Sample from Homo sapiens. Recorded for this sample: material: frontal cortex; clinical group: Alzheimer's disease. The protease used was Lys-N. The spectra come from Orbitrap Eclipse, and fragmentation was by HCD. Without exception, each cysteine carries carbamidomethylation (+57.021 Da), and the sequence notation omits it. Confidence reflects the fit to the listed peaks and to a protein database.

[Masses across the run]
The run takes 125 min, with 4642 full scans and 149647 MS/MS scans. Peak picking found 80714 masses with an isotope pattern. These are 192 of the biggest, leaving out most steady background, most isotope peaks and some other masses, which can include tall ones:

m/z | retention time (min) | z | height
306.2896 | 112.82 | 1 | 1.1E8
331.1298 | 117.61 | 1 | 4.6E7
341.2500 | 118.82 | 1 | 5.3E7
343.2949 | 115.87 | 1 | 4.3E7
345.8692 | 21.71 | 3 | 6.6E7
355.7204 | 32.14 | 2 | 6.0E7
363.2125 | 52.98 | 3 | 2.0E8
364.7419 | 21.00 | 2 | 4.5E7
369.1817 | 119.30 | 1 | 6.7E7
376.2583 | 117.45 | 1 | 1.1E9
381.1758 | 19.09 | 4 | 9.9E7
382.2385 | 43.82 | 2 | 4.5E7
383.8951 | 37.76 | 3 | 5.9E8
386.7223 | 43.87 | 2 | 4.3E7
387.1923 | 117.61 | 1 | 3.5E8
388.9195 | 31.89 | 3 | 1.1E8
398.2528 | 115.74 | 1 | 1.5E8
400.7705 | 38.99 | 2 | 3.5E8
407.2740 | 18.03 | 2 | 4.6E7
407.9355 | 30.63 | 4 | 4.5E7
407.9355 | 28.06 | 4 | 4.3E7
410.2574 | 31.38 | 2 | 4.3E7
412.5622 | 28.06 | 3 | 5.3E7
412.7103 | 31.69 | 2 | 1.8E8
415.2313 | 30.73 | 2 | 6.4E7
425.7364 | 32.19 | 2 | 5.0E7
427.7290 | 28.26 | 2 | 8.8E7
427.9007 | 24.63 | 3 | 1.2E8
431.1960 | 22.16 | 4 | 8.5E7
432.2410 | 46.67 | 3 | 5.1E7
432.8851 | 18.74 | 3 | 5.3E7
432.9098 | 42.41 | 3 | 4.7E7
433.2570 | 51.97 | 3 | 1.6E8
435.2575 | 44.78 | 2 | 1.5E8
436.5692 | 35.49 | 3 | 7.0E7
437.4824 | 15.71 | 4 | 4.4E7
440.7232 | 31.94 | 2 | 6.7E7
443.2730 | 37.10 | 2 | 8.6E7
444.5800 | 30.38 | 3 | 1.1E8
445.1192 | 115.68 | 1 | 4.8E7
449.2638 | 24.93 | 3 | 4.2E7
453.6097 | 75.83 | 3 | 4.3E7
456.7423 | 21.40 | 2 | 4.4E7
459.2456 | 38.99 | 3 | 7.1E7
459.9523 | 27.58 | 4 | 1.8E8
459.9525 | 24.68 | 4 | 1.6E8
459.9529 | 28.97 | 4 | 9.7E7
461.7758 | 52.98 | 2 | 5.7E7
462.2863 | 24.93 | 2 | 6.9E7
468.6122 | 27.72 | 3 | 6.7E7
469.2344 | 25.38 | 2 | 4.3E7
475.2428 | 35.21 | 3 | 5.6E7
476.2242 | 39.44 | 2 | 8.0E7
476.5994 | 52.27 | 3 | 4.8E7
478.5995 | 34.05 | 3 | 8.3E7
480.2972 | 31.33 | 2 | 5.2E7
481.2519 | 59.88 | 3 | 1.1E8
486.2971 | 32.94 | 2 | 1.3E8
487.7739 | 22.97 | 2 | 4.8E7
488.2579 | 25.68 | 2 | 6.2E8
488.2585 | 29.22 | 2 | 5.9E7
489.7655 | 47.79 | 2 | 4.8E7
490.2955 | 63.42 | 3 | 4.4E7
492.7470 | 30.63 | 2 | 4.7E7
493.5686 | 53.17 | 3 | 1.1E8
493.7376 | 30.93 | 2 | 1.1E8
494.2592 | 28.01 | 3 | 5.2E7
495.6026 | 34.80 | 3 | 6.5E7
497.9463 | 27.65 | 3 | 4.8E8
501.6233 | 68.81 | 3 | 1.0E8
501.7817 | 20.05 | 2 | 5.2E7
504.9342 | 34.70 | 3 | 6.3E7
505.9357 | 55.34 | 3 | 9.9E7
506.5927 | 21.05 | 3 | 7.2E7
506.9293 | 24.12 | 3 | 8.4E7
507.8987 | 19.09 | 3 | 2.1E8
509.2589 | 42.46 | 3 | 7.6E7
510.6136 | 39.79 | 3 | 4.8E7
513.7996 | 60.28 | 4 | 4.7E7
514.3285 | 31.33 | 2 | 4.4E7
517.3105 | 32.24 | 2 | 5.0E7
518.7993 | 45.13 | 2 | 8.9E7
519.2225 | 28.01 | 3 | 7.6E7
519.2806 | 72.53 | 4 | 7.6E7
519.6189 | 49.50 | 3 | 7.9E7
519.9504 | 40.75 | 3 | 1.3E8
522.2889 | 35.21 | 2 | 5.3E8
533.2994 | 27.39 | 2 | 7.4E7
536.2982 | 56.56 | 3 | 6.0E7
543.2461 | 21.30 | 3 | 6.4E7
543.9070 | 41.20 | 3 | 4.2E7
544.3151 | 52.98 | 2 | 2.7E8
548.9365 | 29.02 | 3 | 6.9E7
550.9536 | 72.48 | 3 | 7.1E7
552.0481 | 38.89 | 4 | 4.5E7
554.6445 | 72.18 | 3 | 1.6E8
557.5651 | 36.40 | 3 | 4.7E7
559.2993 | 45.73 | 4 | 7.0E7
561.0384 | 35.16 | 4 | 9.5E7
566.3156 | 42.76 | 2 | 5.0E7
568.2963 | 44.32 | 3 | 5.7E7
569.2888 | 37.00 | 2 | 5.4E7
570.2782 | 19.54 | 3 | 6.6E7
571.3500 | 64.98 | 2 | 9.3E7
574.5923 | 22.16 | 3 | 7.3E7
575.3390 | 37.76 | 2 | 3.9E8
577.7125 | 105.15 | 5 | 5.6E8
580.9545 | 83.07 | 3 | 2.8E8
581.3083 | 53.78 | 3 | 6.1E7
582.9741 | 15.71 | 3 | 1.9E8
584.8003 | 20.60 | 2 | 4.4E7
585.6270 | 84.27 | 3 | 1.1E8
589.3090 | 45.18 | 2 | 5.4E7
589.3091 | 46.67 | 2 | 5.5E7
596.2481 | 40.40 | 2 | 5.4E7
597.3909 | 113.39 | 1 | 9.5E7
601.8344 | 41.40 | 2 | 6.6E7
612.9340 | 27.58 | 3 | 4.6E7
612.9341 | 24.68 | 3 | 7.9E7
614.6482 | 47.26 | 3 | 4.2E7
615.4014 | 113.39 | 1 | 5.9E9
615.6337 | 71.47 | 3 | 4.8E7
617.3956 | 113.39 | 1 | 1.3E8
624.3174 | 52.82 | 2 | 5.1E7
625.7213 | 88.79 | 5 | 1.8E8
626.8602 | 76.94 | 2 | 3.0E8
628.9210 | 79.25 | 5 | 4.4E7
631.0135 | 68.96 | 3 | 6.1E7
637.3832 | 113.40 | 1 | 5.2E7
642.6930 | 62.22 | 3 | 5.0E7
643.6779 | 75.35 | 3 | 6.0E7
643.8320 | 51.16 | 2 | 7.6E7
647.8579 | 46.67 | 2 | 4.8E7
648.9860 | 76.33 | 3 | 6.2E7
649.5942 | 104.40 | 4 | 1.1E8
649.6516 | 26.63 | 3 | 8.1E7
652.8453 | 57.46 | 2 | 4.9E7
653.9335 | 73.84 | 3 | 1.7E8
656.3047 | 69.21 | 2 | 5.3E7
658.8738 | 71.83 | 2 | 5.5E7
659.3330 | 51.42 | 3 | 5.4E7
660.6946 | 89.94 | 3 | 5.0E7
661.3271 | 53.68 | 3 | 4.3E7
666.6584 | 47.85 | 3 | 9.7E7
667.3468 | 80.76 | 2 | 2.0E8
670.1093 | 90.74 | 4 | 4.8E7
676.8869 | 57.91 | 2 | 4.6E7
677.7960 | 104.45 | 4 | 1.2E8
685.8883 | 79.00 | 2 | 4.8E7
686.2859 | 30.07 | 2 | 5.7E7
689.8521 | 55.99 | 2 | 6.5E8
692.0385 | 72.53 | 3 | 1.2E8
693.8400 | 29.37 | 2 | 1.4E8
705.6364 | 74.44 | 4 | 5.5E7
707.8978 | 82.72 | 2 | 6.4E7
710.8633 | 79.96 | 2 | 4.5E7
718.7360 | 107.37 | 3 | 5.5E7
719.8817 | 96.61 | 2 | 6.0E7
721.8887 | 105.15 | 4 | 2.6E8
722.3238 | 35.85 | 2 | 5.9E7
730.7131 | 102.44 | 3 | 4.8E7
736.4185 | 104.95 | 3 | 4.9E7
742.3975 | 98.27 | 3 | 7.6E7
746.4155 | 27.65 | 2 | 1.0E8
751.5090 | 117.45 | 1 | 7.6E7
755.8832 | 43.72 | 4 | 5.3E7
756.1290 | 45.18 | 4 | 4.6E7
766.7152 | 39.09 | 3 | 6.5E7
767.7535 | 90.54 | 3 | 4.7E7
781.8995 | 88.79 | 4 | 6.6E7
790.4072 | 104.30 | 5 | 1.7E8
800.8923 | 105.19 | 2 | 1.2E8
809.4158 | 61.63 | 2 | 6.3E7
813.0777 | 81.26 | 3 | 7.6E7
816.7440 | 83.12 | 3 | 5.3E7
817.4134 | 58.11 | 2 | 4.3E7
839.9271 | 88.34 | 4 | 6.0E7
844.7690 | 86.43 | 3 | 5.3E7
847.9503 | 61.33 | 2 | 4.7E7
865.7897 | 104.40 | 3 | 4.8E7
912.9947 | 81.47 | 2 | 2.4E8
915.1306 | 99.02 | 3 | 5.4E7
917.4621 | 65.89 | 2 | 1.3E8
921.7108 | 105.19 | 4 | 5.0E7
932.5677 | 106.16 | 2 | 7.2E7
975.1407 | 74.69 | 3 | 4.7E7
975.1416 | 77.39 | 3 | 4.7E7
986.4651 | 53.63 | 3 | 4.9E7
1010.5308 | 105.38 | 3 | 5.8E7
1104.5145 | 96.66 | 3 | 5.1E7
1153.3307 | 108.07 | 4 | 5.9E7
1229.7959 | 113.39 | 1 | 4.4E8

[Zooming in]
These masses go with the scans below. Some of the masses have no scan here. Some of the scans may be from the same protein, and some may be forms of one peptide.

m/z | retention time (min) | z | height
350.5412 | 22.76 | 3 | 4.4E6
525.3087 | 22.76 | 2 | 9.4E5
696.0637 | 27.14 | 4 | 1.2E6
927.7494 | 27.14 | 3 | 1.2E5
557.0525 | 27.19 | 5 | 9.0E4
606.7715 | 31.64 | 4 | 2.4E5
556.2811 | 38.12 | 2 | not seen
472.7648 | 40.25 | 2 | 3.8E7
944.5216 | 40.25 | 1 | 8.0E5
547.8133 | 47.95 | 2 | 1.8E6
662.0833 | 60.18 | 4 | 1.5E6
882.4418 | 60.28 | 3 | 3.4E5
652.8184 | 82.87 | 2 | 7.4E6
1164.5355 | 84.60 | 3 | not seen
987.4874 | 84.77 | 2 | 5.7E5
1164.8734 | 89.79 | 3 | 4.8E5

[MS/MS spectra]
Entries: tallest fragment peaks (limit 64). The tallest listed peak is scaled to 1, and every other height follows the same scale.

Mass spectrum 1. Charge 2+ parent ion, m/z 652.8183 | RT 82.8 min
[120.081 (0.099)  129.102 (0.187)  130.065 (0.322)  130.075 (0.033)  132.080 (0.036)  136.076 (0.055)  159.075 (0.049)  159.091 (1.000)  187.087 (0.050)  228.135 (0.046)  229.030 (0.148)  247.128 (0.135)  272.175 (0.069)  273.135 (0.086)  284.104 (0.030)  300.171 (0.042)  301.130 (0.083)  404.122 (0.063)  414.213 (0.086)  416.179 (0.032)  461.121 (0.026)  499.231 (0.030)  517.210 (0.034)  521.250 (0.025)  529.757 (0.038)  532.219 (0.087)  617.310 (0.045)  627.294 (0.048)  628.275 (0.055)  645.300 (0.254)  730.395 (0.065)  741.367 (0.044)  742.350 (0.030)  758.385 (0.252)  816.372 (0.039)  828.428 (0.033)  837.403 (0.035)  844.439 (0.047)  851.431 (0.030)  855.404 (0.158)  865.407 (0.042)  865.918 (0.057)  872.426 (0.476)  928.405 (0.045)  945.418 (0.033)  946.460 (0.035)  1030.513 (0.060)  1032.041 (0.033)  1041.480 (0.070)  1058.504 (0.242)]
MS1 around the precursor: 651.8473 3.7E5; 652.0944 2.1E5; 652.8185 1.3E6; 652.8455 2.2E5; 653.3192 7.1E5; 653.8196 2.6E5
Peptide candidates:
1. KCNEIINWLD 95%
2. KCQEVINWLD 5%
Source protein: Heat shock cognate 71 kDa protein (HSPA8, P11142)
Matched peaks, taking the likeliest candidate:
* 159.091 = immonium W
* 872.426 = b7
* 645.300 = b5
* 758.385 = b6
* 1058.504 = b8
* 855.404 = b7-NH3
* 247.128 = y2
* 532.219 = b4
* 414.213 = int. INW
* 273.135 = int. NW-CO
* 301.130 = int. NW
* 1041.480 = b8-NH3
* 272.175 = int. WL-CO
* 404.122 = int. CNE
* 1030.513 = a8
* 628.275 = b5-NH3
* 627.294 = b5-H2O
* 228.135 = int. IN
* 617.310 = a5
* 300.171 = int. WL
* 529.757 = b8(2+)
* 517.210 = int. CNEI

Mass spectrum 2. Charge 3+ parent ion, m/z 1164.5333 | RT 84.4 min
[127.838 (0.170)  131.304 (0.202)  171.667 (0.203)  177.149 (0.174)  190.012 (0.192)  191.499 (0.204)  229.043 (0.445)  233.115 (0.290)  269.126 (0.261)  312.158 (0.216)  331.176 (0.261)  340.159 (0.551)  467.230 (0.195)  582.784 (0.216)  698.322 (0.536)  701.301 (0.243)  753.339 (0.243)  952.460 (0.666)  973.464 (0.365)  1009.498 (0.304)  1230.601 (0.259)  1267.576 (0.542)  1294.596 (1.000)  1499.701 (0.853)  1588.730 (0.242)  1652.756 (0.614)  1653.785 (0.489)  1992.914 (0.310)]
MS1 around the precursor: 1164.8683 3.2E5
Peptide candidates:
1. KLYQSAGGM[+15.9949]PGGMPGGFPGGGAPPSGGASSGPTIEEVD picked at isotope +1 60%
2. another sequence or form 40%
Source protein: Heat shock cognate 71 kDa protein (HSPA8, P11142), if the peptide is right
Matched peaks:
* 1294.596 = b13
* 1499.701 = y16
* 952.460 = b9
* 1652.756 = b17
* 233.115 = y2
* 269.126 = int. PGGG
* 1230.601 = b13-CH4SO
* 753.339 = b16(2+)
* 467.230 = int. PPSGGA

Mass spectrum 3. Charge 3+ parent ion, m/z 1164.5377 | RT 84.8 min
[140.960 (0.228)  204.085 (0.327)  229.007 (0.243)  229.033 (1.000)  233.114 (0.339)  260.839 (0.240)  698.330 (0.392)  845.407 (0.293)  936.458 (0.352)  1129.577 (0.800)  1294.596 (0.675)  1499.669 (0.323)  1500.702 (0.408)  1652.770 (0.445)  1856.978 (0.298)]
Peptide candidates:
1. KLYQSAGGMPGGM[+15.9949]PGGFPGGGAPPSGGASSGPTIEEVD picked at isotope +1 50%
2. KLYQSAGGMP[+15.9949]GGMPGGFPGGGAPPSGGASSGPTIEEVD picked at isotope +1 5%
3. another sequence or form 45%
Source protein: Heat shock cognate 71 kDa protein (HSPA8, P11142), if the peptide is right
Matched peaks, taking the likeliest candidate:
* 1294.596 = b13
* 1652.770 = b17
* 1500.702 = b34(2+)
* 936.458 = b9
* 233.114 = y2
* 1499.669 = y16

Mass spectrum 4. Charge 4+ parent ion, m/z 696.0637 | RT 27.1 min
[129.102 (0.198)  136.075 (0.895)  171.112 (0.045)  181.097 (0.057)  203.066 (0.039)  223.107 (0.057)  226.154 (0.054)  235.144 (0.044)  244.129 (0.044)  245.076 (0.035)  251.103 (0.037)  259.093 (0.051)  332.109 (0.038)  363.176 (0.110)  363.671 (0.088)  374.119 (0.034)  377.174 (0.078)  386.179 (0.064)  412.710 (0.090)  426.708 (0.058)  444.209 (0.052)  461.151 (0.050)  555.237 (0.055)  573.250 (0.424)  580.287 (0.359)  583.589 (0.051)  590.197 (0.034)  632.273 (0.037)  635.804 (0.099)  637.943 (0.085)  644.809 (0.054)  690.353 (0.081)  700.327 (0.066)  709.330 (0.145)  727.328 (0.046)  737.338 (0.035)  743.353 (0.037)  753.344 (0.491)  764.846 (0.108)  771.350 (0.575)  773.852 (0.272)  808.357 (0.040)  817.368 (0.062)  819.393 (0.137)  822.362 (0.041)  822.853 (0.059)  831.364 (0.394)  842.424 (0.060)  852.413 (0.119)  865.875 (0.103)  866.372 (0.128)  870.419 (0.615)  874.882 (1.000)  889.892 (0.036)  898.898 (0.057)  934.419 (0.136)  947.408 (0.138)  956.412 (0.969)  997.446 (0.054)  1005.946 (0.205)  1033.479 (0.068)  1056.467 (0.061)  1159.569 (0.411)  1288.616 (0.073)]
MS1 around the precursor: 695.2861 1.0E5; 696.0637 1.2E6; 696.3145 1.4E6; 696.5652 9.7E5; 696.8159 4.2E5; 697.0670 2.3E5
Peptide candidates:
1. KEGEEPTVYSDEEEPKDESARKND 99%
Source protein: Membrane-associated progesterone receptor component 1 (PGRMC1, O00264)
Matched peaks:
* 874.882 = y15(2+)
* 956.412 = y16(2+)
* 136.075 = immonium Y
* 870.419 = b8
* 771.350 = b7
* 753.344 = b7-H2O
* 573.250 = b5
* 1159.569 = y10
* 831.364 = y14(2+)
* 580.287 = y10(2+)
* 773.852 = y13(2+)
* 1005.946 = y17(2+)
* 709.330 = y12(2+)
* 947.408 = y16-H2O(2+)
* 819.393 = y7
* 934.419 = y8
* 866.372 = y15-NH3(2+)
* 852.413 = b8-H2O
* 764.846 = y13-H2O(2+)
* 865.875 = y15-H2O(2+)
* 635.804 = y11-H2O(2+)
* 637.943 = y16(3+)
* 690.353 = y6
* 377.174 = b7-H2O(2+)
* 1288.616 = y11
* 1033.479 = b9
* 700.327 = y12-H2O(2+)
* 386.179 = b7(2+)
* 1056.467 = y18(2+)
* 842.424 = a8
* 822.853 = y14-NH3(2+)
* 426.708 = b8-H2O(2+)
* 223.107 = int. YS-CO
* 555.237 = b5-H2O
* 644.809 = y11(2+)
* 226.154 = int. PK
* 444.209 = b4
* 583.589 = y15(3+)
* 259.093 = int. EE
* 461.151 = int. SDEE
* 244.129 = int. KD
* 822.362 = y14-H2O(2+)
* 203.066 = int. SD
* 332.109 = int. SDE
* 251.103 = int. YS
* 743.353 = a7
* 245.076 = int. DE
* 374.119 = int. DEE

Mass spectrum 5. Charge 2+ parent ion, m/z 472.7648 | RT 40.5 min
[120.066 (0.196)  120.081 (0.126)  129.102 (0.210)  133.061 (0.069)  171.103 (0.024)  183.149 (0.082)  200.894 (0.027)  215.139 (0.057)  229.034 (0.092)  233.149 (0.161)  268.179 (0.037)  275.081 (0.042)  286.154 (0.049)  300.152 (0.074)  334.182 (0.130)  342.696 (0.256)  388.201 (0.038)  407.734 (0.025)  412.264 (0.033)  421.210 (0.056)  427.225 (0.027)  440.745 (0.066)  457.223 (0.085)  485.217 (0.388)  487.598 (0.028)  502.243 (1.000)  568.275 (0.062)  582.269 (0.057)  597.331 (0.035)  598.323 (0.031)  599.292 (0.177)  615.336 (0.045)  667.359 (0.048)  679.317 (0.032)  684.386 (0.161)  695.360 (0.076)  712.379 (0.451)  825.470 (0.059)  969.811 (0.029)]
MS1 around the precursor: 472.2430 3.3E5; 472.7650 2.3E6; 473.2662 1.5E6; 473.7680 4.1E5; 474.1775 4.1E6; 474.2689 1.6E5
Peptide candidates:
1. KVCNPIIT 99%
Source protein: Heat shock cognate 71 kDa protein (HSPA8, P11142)
Matched peaks:
* 502.243 = b4
* 712.379 = b6
* 485.217 = b4-NH3
* 120.066 = y1
* 599.292 = b5
* 684.386 = a6
* 233.149 = y2
* 695.360 = b6-NH3
* 300.152 = b5(2+)
* 825.470 = b7
* 582.269 = b5-NH3
* 215.139 = y2-H2O
* 275.081 = int. CN
* 388.201 = b3

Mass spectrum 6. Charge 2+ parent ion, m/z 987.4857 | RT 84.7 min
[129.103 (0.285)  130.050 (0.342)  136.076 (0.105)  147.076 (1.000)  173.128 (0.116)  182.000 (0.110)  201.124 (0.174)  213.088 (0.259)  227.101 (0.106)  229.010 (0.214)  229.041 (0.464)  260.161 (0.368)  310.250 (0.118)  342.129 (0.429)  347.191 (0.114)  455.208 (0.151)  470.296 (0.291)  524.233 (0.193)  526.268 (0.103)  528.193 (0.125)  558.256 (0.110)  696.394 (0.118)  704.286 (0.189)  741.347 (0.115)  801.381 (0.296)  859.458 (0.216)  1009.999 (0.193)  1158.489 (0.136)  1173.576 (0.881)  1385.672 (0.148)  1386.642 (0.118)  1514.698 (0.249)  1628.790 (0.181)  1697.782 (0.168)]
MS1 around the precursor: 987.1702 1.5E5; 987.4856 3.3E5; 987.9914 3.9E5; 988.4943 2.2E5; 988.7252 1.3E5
Peptide candidates:
1. KIDLPEYQGEPDEISIQ 99%
Source protein: Inosine triphosphate pyrophosphatase (ITPA, Q9BY32)
Matched peaks:
* 147.076 = y1
* 1173.576 = b10
* 342.129 = int. EPD
* 260.161 = y2
* 130.050 = y1-NH3
* 470.296 = b4
* 213.088 = int. PD
* 1514.698 = b13
* 859.458 = b7
* 704.286 = int. PEYQGE
* 201.124 = int. IS
* 1697.782 = b15-NH3
* 1385.672 = b12
* 696.394 = b6
* 173.128 = int. IS-CO
* 347.191 = y3
* 227.101 = int. PE
* 136.076 = immonium Y

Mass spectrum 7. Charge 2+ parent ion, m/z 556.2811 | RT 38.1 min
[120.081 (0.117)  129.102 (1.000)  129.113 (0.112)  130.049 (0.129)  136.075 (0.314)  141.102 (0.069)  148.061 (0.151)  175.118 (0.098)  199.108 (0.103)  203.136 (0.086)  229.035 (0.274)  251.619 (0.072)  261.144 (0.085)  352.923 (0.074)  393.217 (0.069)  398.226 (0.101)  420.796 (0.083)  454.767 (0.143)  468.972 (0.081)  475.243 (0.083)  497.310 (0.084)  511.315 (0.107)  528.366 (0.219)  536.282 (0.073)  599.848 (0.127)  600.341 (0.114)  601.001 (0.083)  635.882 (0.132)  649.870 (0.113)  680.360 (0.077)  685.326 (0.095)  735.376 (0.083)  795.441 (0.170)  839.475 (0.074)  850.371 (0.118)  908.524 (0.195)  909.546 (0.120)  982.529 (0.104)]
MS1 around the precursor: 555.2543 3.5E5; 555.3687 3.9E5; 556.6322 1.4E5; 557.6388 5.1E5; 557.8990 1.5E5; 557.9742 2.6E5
Peptide candidates: not identified

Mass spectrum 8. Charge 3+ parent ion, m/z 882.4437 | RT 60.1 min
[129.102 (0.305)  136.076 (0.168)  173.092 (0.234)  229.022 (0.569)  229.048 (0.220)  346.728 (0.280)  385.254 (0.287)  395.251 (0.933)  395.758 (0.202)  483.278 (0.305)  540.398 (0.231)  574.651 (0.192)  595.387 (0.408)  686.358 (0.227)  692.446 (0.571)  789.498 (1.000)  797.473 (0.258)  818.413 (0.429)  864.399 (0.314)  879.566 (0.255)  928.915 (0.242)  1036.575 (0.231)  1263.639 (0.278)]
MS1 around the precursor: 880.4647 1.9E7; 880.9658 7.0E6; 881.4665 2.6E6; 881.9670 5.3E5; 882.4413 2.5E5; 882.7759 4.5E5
Peptide candidates:
1. KIVRGDQPAASGDSDDDEPPPLPRL 90%
Source protein: Membrane-associated progesterone receptor component 1 (PGRMC1, O00264)
Matched peaks:
* 789.498 = y7
* 395.251 = y7(2+)
* 692.446 = y6
* 595.387 = y5
* 864.399 = b17(2+)
* 483.278 = b9(2+)
* 385.254 = y3
* 346.728 = y6(2+)
* 1263.639 = y11
* 797.473 = b7
* 928.915 = b18(2+)
* 1036.575 = b10

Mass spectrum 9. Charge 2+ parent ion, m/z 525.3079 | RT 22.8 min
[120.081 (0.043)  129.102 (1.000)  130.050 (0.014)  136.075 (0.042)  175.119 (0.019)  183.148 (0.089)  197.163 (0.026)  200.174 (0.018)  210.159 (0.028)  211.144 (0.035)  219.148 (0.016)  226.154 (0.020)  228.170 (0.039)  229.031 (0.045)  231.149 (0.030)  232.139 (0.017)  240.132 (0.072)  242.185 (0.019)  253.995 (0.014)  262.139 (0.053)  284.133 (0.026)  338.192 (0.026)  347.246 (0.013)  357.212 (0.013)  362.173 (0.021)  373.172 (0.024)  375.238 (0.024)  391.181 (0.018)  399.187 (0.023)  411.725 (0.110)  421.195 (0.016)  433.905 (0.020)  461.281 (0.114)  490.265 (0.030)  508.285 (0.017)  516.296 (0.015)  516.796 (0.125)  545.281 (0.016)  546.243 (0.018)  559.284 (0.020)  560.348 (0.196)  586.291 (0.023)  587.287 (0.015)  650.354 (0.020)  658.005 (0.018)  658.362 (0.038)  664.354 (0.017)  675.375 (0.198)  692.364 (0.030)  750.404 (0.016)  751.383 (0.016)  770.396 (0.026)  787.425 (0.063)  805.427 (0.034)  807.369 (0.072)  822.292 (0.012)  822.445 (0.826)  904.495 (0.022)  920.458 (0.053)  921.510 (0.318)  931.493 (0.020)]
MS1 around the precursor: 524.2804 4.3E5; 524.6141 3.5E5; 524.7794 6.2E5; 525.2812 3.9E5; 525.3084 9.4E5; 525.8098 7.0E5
Peptide candidates:
1. KVFDVTKGR 99%
Source protein: Membrane-associated progesterone receptor component 1 (PGRMC1, O00264)
Matched peaks:
* 822.445 = y7
* 921.510 = y8
* 675.375 = y6
* 560.348 = y5
* 516.796 = precursor-NH3(2+)
* 461.281 = y4
* 411.725 = y7(2+)
* 120.081 = immonium F
* 228.170 = b2
* 211.144 = b2-NH3
* 490.265 = b4
* 210.159 = b2-H2O
* 338.192 = y6(2+)
* 375.238 = b3
* 175.119 = y1
* 200.174 = a2
* 232.139 = y2
* 347.246 = a3

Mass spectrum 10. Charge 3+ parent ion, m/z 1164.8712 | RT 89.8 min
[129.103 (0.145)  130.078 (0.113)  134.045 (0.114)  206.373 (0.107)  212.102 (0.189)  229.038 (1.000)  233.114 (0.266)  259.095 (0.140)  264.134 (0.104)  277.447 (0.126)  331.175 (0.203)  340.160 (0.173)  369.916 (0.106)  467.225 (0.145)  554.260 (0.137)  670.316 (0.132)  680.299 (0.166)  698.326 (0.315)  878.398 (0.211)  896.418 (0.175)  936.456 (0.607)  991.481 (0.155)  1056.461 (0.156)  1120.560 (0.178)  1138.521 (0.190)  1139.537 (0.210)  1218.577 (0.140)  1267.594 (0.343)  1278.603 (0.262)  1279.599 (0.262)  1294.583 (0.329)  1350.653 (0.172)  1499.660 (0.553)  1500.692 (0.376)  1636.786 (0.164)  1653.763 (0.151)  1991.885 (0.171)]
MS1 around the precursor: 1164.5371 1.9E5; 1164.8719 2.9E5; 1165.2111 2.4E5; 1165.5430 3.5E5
Peptide candidates:
1. KLYQSAGGMPGGM[+15.9949]PGGFPGGGAPPSGGASSGPTIEEVD picked at isotope +2 50%
2. KLYQSAGGMP[+15.9949]GGMPGGFPGGGAPPSGGASSGPTIEEVD picked at isotope +2 5%
3. another sequence or form 45%
Source protein: Heat shock cognate 71 kDa protein (HSPA8, P11142), if the peptide is right
Matched peaks, taking the likeliest candidate:
* 936.456 = b9
* 1499.660 = y16
* 1500.692 = b34(2+)
* 1294.583 = b13
* 233.114 = y2
* 212.102 = int. PGG
* 340.160 = int. PGGGA
* 1991.885 = b22
* 467.225 = int. PPSGGA
* 134.045 = y1

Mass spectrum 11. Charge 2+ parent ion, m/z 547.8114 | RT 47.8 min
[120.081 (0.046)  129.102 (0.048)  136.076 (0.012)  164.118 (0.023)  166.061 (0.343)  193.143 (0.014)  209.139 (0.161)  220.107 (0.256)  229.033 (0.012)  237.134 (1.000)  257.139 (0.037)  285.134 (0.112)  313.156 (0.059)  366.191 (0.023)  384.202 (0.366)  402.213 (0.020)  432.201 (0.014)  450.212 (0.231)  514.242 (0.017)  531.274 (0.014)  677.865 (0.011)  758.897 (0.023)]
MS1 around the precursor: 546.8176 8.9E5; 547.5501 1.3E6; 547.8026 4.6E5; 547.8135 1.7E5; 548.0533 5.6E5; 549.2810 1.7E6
Peptide candidates: no reliable match

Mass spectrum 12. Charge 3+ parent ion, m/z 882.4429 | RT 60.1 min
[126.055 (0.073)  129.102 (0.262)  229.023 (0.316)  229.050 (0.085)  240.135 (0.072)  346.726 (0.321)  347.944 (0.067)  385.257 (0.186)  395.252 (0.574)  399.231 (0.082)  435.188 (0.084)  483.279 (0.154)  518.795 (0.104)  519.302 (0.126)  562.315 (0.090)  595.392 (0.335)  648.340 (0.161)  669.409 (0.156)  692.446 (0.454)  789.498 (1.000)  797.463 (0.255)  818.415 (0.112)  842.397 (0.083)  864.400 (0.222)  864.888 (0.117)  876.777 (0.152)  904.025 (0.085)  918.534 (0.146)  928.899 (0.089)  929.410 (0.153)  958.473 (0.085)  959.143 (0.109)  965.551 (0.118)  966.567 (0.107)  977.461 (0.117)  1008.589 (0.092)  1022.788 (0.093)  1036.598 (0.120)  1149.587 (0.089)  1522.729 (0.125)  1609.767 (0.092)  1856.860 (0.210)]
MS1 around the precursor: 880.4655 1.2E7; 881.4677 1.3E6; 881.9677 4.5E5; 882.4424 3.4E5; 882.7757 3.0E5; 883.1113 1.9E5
Same precursor as scan 8 and at about the same time. Recurring here: that scan's b17(2+), b18(2+), y3, y5, y6, y6(2+), y7 and y7(2+).
Peptide candidates:
1. KIVRGDQPAASGDSDDDEPPPLPRL 90%
Source protein: Membrane-associated progesterone receptor component 1 (PGRMC1, O00264)
Matched peaks:
* 789.498 = y7
* 395.252 = y7(2+)
* 692.446 = y6
* 595.392 = y5
* 346.726 = y6(2+)
* 797.463 = b7
* 864.400 = b17(2+)
* 1856.860 = b18
* 385.257 = y3
* 648.340 = b13(2+)
* 669.409 = b6
* 483.279 = b9(2+)
* 876.777 = precursor-NH3(3+)
* 918.534 = y8
* 1522.729 = y14
* 1036.598 = b10
* 965.551 = b9
* 977.461 = b19(2+)
* 518.795 = b10(2+)
* 1008.589 = a10
* 562.315 = b11(2+)
* 928.899 = b18(2+)
* 399.231 = b7(2+)
* 240.135 = int. PAA

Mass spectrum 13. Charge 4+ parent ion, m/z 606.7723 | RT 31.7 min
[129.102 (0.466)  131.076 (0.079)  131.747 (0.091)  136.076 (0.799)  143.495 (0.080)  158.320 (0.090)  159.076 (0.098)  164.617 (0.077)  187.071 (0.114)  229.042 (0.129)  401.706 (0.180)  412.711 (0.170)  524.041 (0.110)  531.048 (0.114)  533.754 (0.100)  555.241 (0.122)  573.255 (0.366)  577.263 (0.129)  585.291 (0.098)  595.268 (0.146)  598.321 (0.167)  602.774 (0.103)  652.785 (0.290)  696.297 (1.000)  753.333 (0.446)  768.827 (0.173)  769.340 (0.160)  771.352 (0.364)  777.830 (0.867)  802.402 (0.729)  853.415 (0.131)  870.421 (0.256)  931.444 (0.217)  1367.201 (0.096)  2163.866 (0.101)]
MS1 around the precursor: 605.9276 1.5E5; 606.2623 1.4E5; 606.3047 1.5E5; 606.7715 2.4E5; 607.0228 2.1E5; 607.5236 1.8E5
Compared with scan 4, the neutral mass is about 357.17 Da lighter. Recurring here: scan 4's b5, b7 and b8. Moved by the same mass, divided by the ion's charge: scan 4's y8 to 577.263 (y5 here), y10 to 802.402 (y7 here), y10(2+) to 401.706 (y7(2+) here), y11 to 931.444 (y8 here), y13(2+) to 595.268 (y10(2+) here).
Peptide candidates:
1. KEGEEPTVYSDEEEPKDESAR 90%
Source protein: Membrane-associated progesterone receptor component 1 (PGRMC1, O00264)
Matched peaks:
* 696.297 = y12(2+)
* 777.830 = y13(2+)
* 136.076 = immonium Y
* 802.402 = y7
* 753.333 = b7-H2O
* 573.255 = b5
* 771.352 = b7
* 652.785 = y11(2+)
* 870.421 = b8
* 931.444 = y8
* 401.706 = y7(2+)
* 768.827 = y13-H2O(2+)
* 595.268 = y10(2+)
* 577.263 = y5
* 555.241 = b5-H2O
* 187.071 = int. EG
* 159.076 = int. SA

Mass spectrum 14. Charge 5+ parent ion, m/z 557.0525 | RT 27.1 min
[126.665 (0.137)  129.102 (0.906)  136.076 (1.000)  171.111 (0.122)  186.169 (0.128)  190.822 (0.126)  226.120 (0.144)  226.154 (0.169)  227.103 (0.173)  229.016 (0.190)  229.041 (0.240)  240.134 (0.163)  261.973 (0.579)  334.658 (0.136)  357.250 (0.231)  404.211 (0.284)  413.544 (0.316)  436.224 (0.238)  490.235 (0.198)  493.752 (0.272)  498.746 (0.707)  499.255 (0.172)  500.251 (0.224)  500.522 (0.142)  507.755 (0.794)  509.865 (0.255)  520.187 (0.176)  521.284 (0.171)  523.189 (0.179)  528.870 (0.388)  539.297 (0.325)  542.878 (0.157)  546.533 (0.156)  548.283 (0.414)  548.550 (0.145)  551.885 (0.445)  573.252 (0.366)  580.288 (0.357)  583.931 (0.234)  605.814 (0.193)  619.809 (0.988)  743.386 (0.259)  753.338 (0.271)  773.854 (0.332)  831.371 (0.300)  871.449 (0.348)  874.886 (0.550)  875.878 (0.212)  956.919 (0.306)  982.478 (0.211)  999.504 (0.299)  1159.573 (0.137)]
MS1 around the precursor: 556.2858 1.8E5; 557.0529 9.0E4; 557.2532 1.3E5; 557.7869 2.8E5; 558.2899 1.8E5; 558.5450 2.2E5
Same neutral mass as scan 4, at another charge and at about the same time. Shared peaks include that scan's b5, y10, y10(2+), y13(2+), y14(2+) and y15(2+).
Peptide candidates:
1. KEGEEPTVYSDEEEPKDESARKND 60%
2. another sequence or form 40%
Source protein: Membrane-associated progesterone receptor component 1 (PGRMC1, O00264), if the peptide is right
Matched peaks:
* 136.076 = immonium Y
* 874.886 = y15(2+)
* 573.252 = b5
* 580.288 = y10(2+)
* 773.854 = y13(2+)
* 831.371 = y14(2+)
* 753.338 = b7-H2O
* 240.134 = b2-H2O
* 1159.573 = y10

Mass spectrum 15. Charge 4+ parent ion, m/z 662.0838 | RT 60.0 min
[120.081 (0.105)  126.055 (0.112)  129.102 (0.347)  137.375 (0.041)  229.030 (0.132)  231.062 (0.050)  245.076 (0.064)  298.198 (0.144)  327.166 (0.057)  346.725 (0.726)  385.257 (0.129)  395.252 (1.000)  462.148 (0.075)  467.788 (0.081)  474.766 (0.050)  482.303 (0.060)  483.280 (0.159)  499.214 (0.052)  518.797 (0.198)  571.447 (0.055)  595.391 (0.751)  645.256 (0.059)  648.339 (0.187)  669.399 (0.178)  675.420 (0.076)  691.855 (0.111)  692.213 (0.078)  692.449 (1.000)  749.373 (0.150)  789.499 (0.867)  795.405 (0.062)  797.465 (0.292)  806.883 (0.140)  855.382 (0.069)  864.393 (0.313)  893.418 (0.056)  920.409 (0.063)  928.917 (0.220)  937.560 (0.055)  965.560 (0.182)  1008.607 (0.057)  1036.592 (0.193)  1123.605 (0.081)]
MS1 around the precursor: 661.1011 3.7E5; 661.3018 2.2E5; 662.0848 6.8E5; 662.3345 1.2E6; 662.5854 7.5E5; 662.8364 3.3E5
Same neutral mass as scan 12, in a different charge state and at about the same time. The peaks in common include scan 12's b17(2+), b18(2+), y3, y5, y6, y6(2+), y7 and y7(2+).
Peptide candidates:
1. KIVRGDQPAASGDSDDDEPPPLPRL 99%
Source protein: Membrane-associated progesterone receptor component 1 (PGRMC1, O00264)
Matched peaks:
* 692.449 = y6
* 395.252 = y7(2+)
* 789.499 = y7
* 595.391 = y5
* 346.725 = y6(2+)
* 864.393 = b17(2+)
* 797.465 = b7
* 928.917 = b18(2+)
* 518.797 = b10(2+)
* 1036.592 = b10
* 648.339 = b13(2+)
* 965.560 = b9
* 669.399 = b6
* 483.280 = b9(2+)
* 749.373 = b15(2+)
* 298.198 = y5(2+)
* 806.883 = b16(2+)
* 385.257 = y3
* 691.855 = b14(2+)
* 1123.605 = b11
* 675.420 = y6-NH3
* 855.382 = b17-H2O(2+)
* 245.076 = int. DE
* 920.409 = b18-NH3(2+)
* 327.166 = int. PAAS
* 937.560 = a9
* 499.214 = int. PAASGD
* 474.766 = b9-NH3(2+)
* 231.062 = int. DD

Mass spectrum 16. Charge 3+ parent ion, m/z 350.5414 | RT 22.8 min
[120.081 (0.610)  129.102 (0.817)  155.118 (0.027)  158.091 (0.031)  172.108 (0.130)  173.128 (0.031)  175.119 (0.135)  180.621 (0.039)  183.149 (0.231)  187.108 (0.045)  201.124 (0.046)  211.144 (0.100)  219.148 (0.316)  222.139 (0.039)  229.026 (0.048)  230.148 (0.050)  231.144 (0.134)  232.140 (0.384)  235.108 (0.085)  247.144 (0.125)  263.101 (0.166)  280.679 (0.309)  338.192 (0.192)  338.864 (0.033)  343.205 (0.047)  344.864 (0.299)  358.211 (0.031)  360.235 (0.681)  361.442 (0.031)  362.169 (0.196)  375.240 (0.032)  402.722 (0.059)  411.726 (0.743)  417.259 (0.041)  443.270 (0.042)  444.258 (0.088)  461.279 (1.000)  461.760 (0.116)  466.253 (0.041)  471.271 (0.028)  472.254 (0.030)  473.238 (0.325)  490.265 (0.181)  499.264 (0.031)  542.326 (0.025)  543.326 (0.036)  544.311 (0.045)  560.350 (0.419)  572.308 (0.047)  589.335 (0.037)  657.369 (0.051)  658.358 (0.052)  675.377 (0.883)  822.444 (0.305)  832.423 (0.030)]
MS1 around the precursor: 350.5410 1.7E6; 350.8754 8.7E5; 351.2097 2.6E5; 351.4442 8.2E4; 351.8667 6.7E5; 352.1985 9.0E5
The same neutral mass as scan 9, at another charge and at about the same time. The peaks in common include that scan's y1, y2, y4, y5, y6, y6(2+), y7 and y7(2+).
Peptide candidates:
1. KVFDVTKGR 99%
Source protein: Membrane-associated progesterone receptor component 1 (PGRMC1, O00264)
Matched peaks:
* 461.279 = y4
* 675.377 = y6
* 411.726 = y7(2+)
* 360.235 = y3
* 120.081 = immonium F
* 560.350 = y5
* 232.140 = y2
* 473.238 = b4-NH3
* 219.148 = int. VF-CO
* 280.679 = y5(2+)
* 822.444 = y7
* 344.864 = precursor-NH3(3+)
* 362.169 = int. VFD
* 338.192 = y6(2+)
* 490.265 = b4
* 263.101 = int. FD
* 175.119 = y1
* 231.144 = y4(2+)
* 172.108 = y3-NH3(2+)
* 247.144 = int. VF
* 211.144 = b2-NH3
* 444.258 = y4-NH3
* 235.108 = int. FD-CO
* 402.722 = y7-H2O(2+)
* 657.369 = y6-H2O
* 230.148 = int. TK
* 572.308 = b5-NH3
* 343.205 = y3-NH3
* 201.124 = int. VT
* 443.270 = y4-H2O
* 222.139 = y4-H2O(2+)
* 180.621 = y3(2+)
* 589.335 = b5
* 543.326 = y5-NH3
* 375.240 = b3
* 358.211 = b3-NH3
* 173.128 = int. VT-CO
* 158.091 = y1-NH3
* 472.254 = b4-H2O

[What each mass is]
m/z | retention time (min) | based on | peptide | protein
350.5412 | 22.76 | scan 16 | KVFDVTKGR | PGRMC1
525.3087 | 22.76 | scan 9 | KVFDVTKGR | PGRMC1
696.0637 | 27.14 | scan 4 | KEGEEPTVYSDEEEPKDESARKND | PGRMC1
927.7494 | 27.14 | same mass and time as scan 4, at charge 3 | KEGEEPTVYSDEEEPKDESARKND | PGRMC1
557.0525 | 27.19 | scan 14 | KEGEEPTVYSDEEEPKDESARKND (uncertain) | PGRMC1, if the peptide is right
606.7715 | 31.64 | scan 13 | KEGEEPTVYSDEEEPKDESAR | PGRMC1
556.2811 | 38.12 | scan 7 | unlabelled | -
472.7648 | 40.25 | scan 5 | KVCNPIIT | HSPA8
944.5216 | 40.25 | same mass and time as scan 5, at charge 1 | KVCNPIIT | HSPA8
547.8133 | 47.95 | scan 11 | unlabelled | -
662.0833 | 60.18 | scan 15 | KIVRGDQPAASGDSDDDEPPPLPRL | PGRMC1
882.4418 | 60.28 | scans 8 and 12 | KIVRGDQPAASGDSDDDEPPPLPRL | PGRMC1
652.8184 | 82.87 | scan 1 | KCNEIINWLD | HSPA8
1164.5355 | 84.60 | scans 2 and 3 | KLYQSAGGM[+15.9949]PGGMPGGFPGGGAPPSGGASSGPTIEEVD picked at isotope +1 (uncertain) | HSPA8, if the peptide is right
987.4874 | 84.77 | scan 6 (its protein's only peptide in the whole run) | KIDLPEYQGEPDEISIQ | ITPA (rests on one peptide)
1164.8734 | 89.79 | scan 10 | KLYQSAGGMPGGM[+15.9949]PGGFPGGGAPPSGGASSGPTIEEVD picked at isotope +2 (uncertain) | HSPA8, if the peptide is right

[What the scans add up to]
- Scans 1 and 5: 2 peptides of Heat shock cognate 71 kDa protein (HSPA8, P11142). These scans cover residues 573-582 and 601-608 of its 646 residues. Scans 2, 3 and 10 may belong here too.
- Scans 4, 8, 9, 12, 13, 15 and 16: 4 peptides of Membrane-associated progesterone receptor component 1 (PGRMC1, O00264). These scans cover residues 44-68, 96-104 and 172-195 of its 195 residues. Scan 14 may belong here too.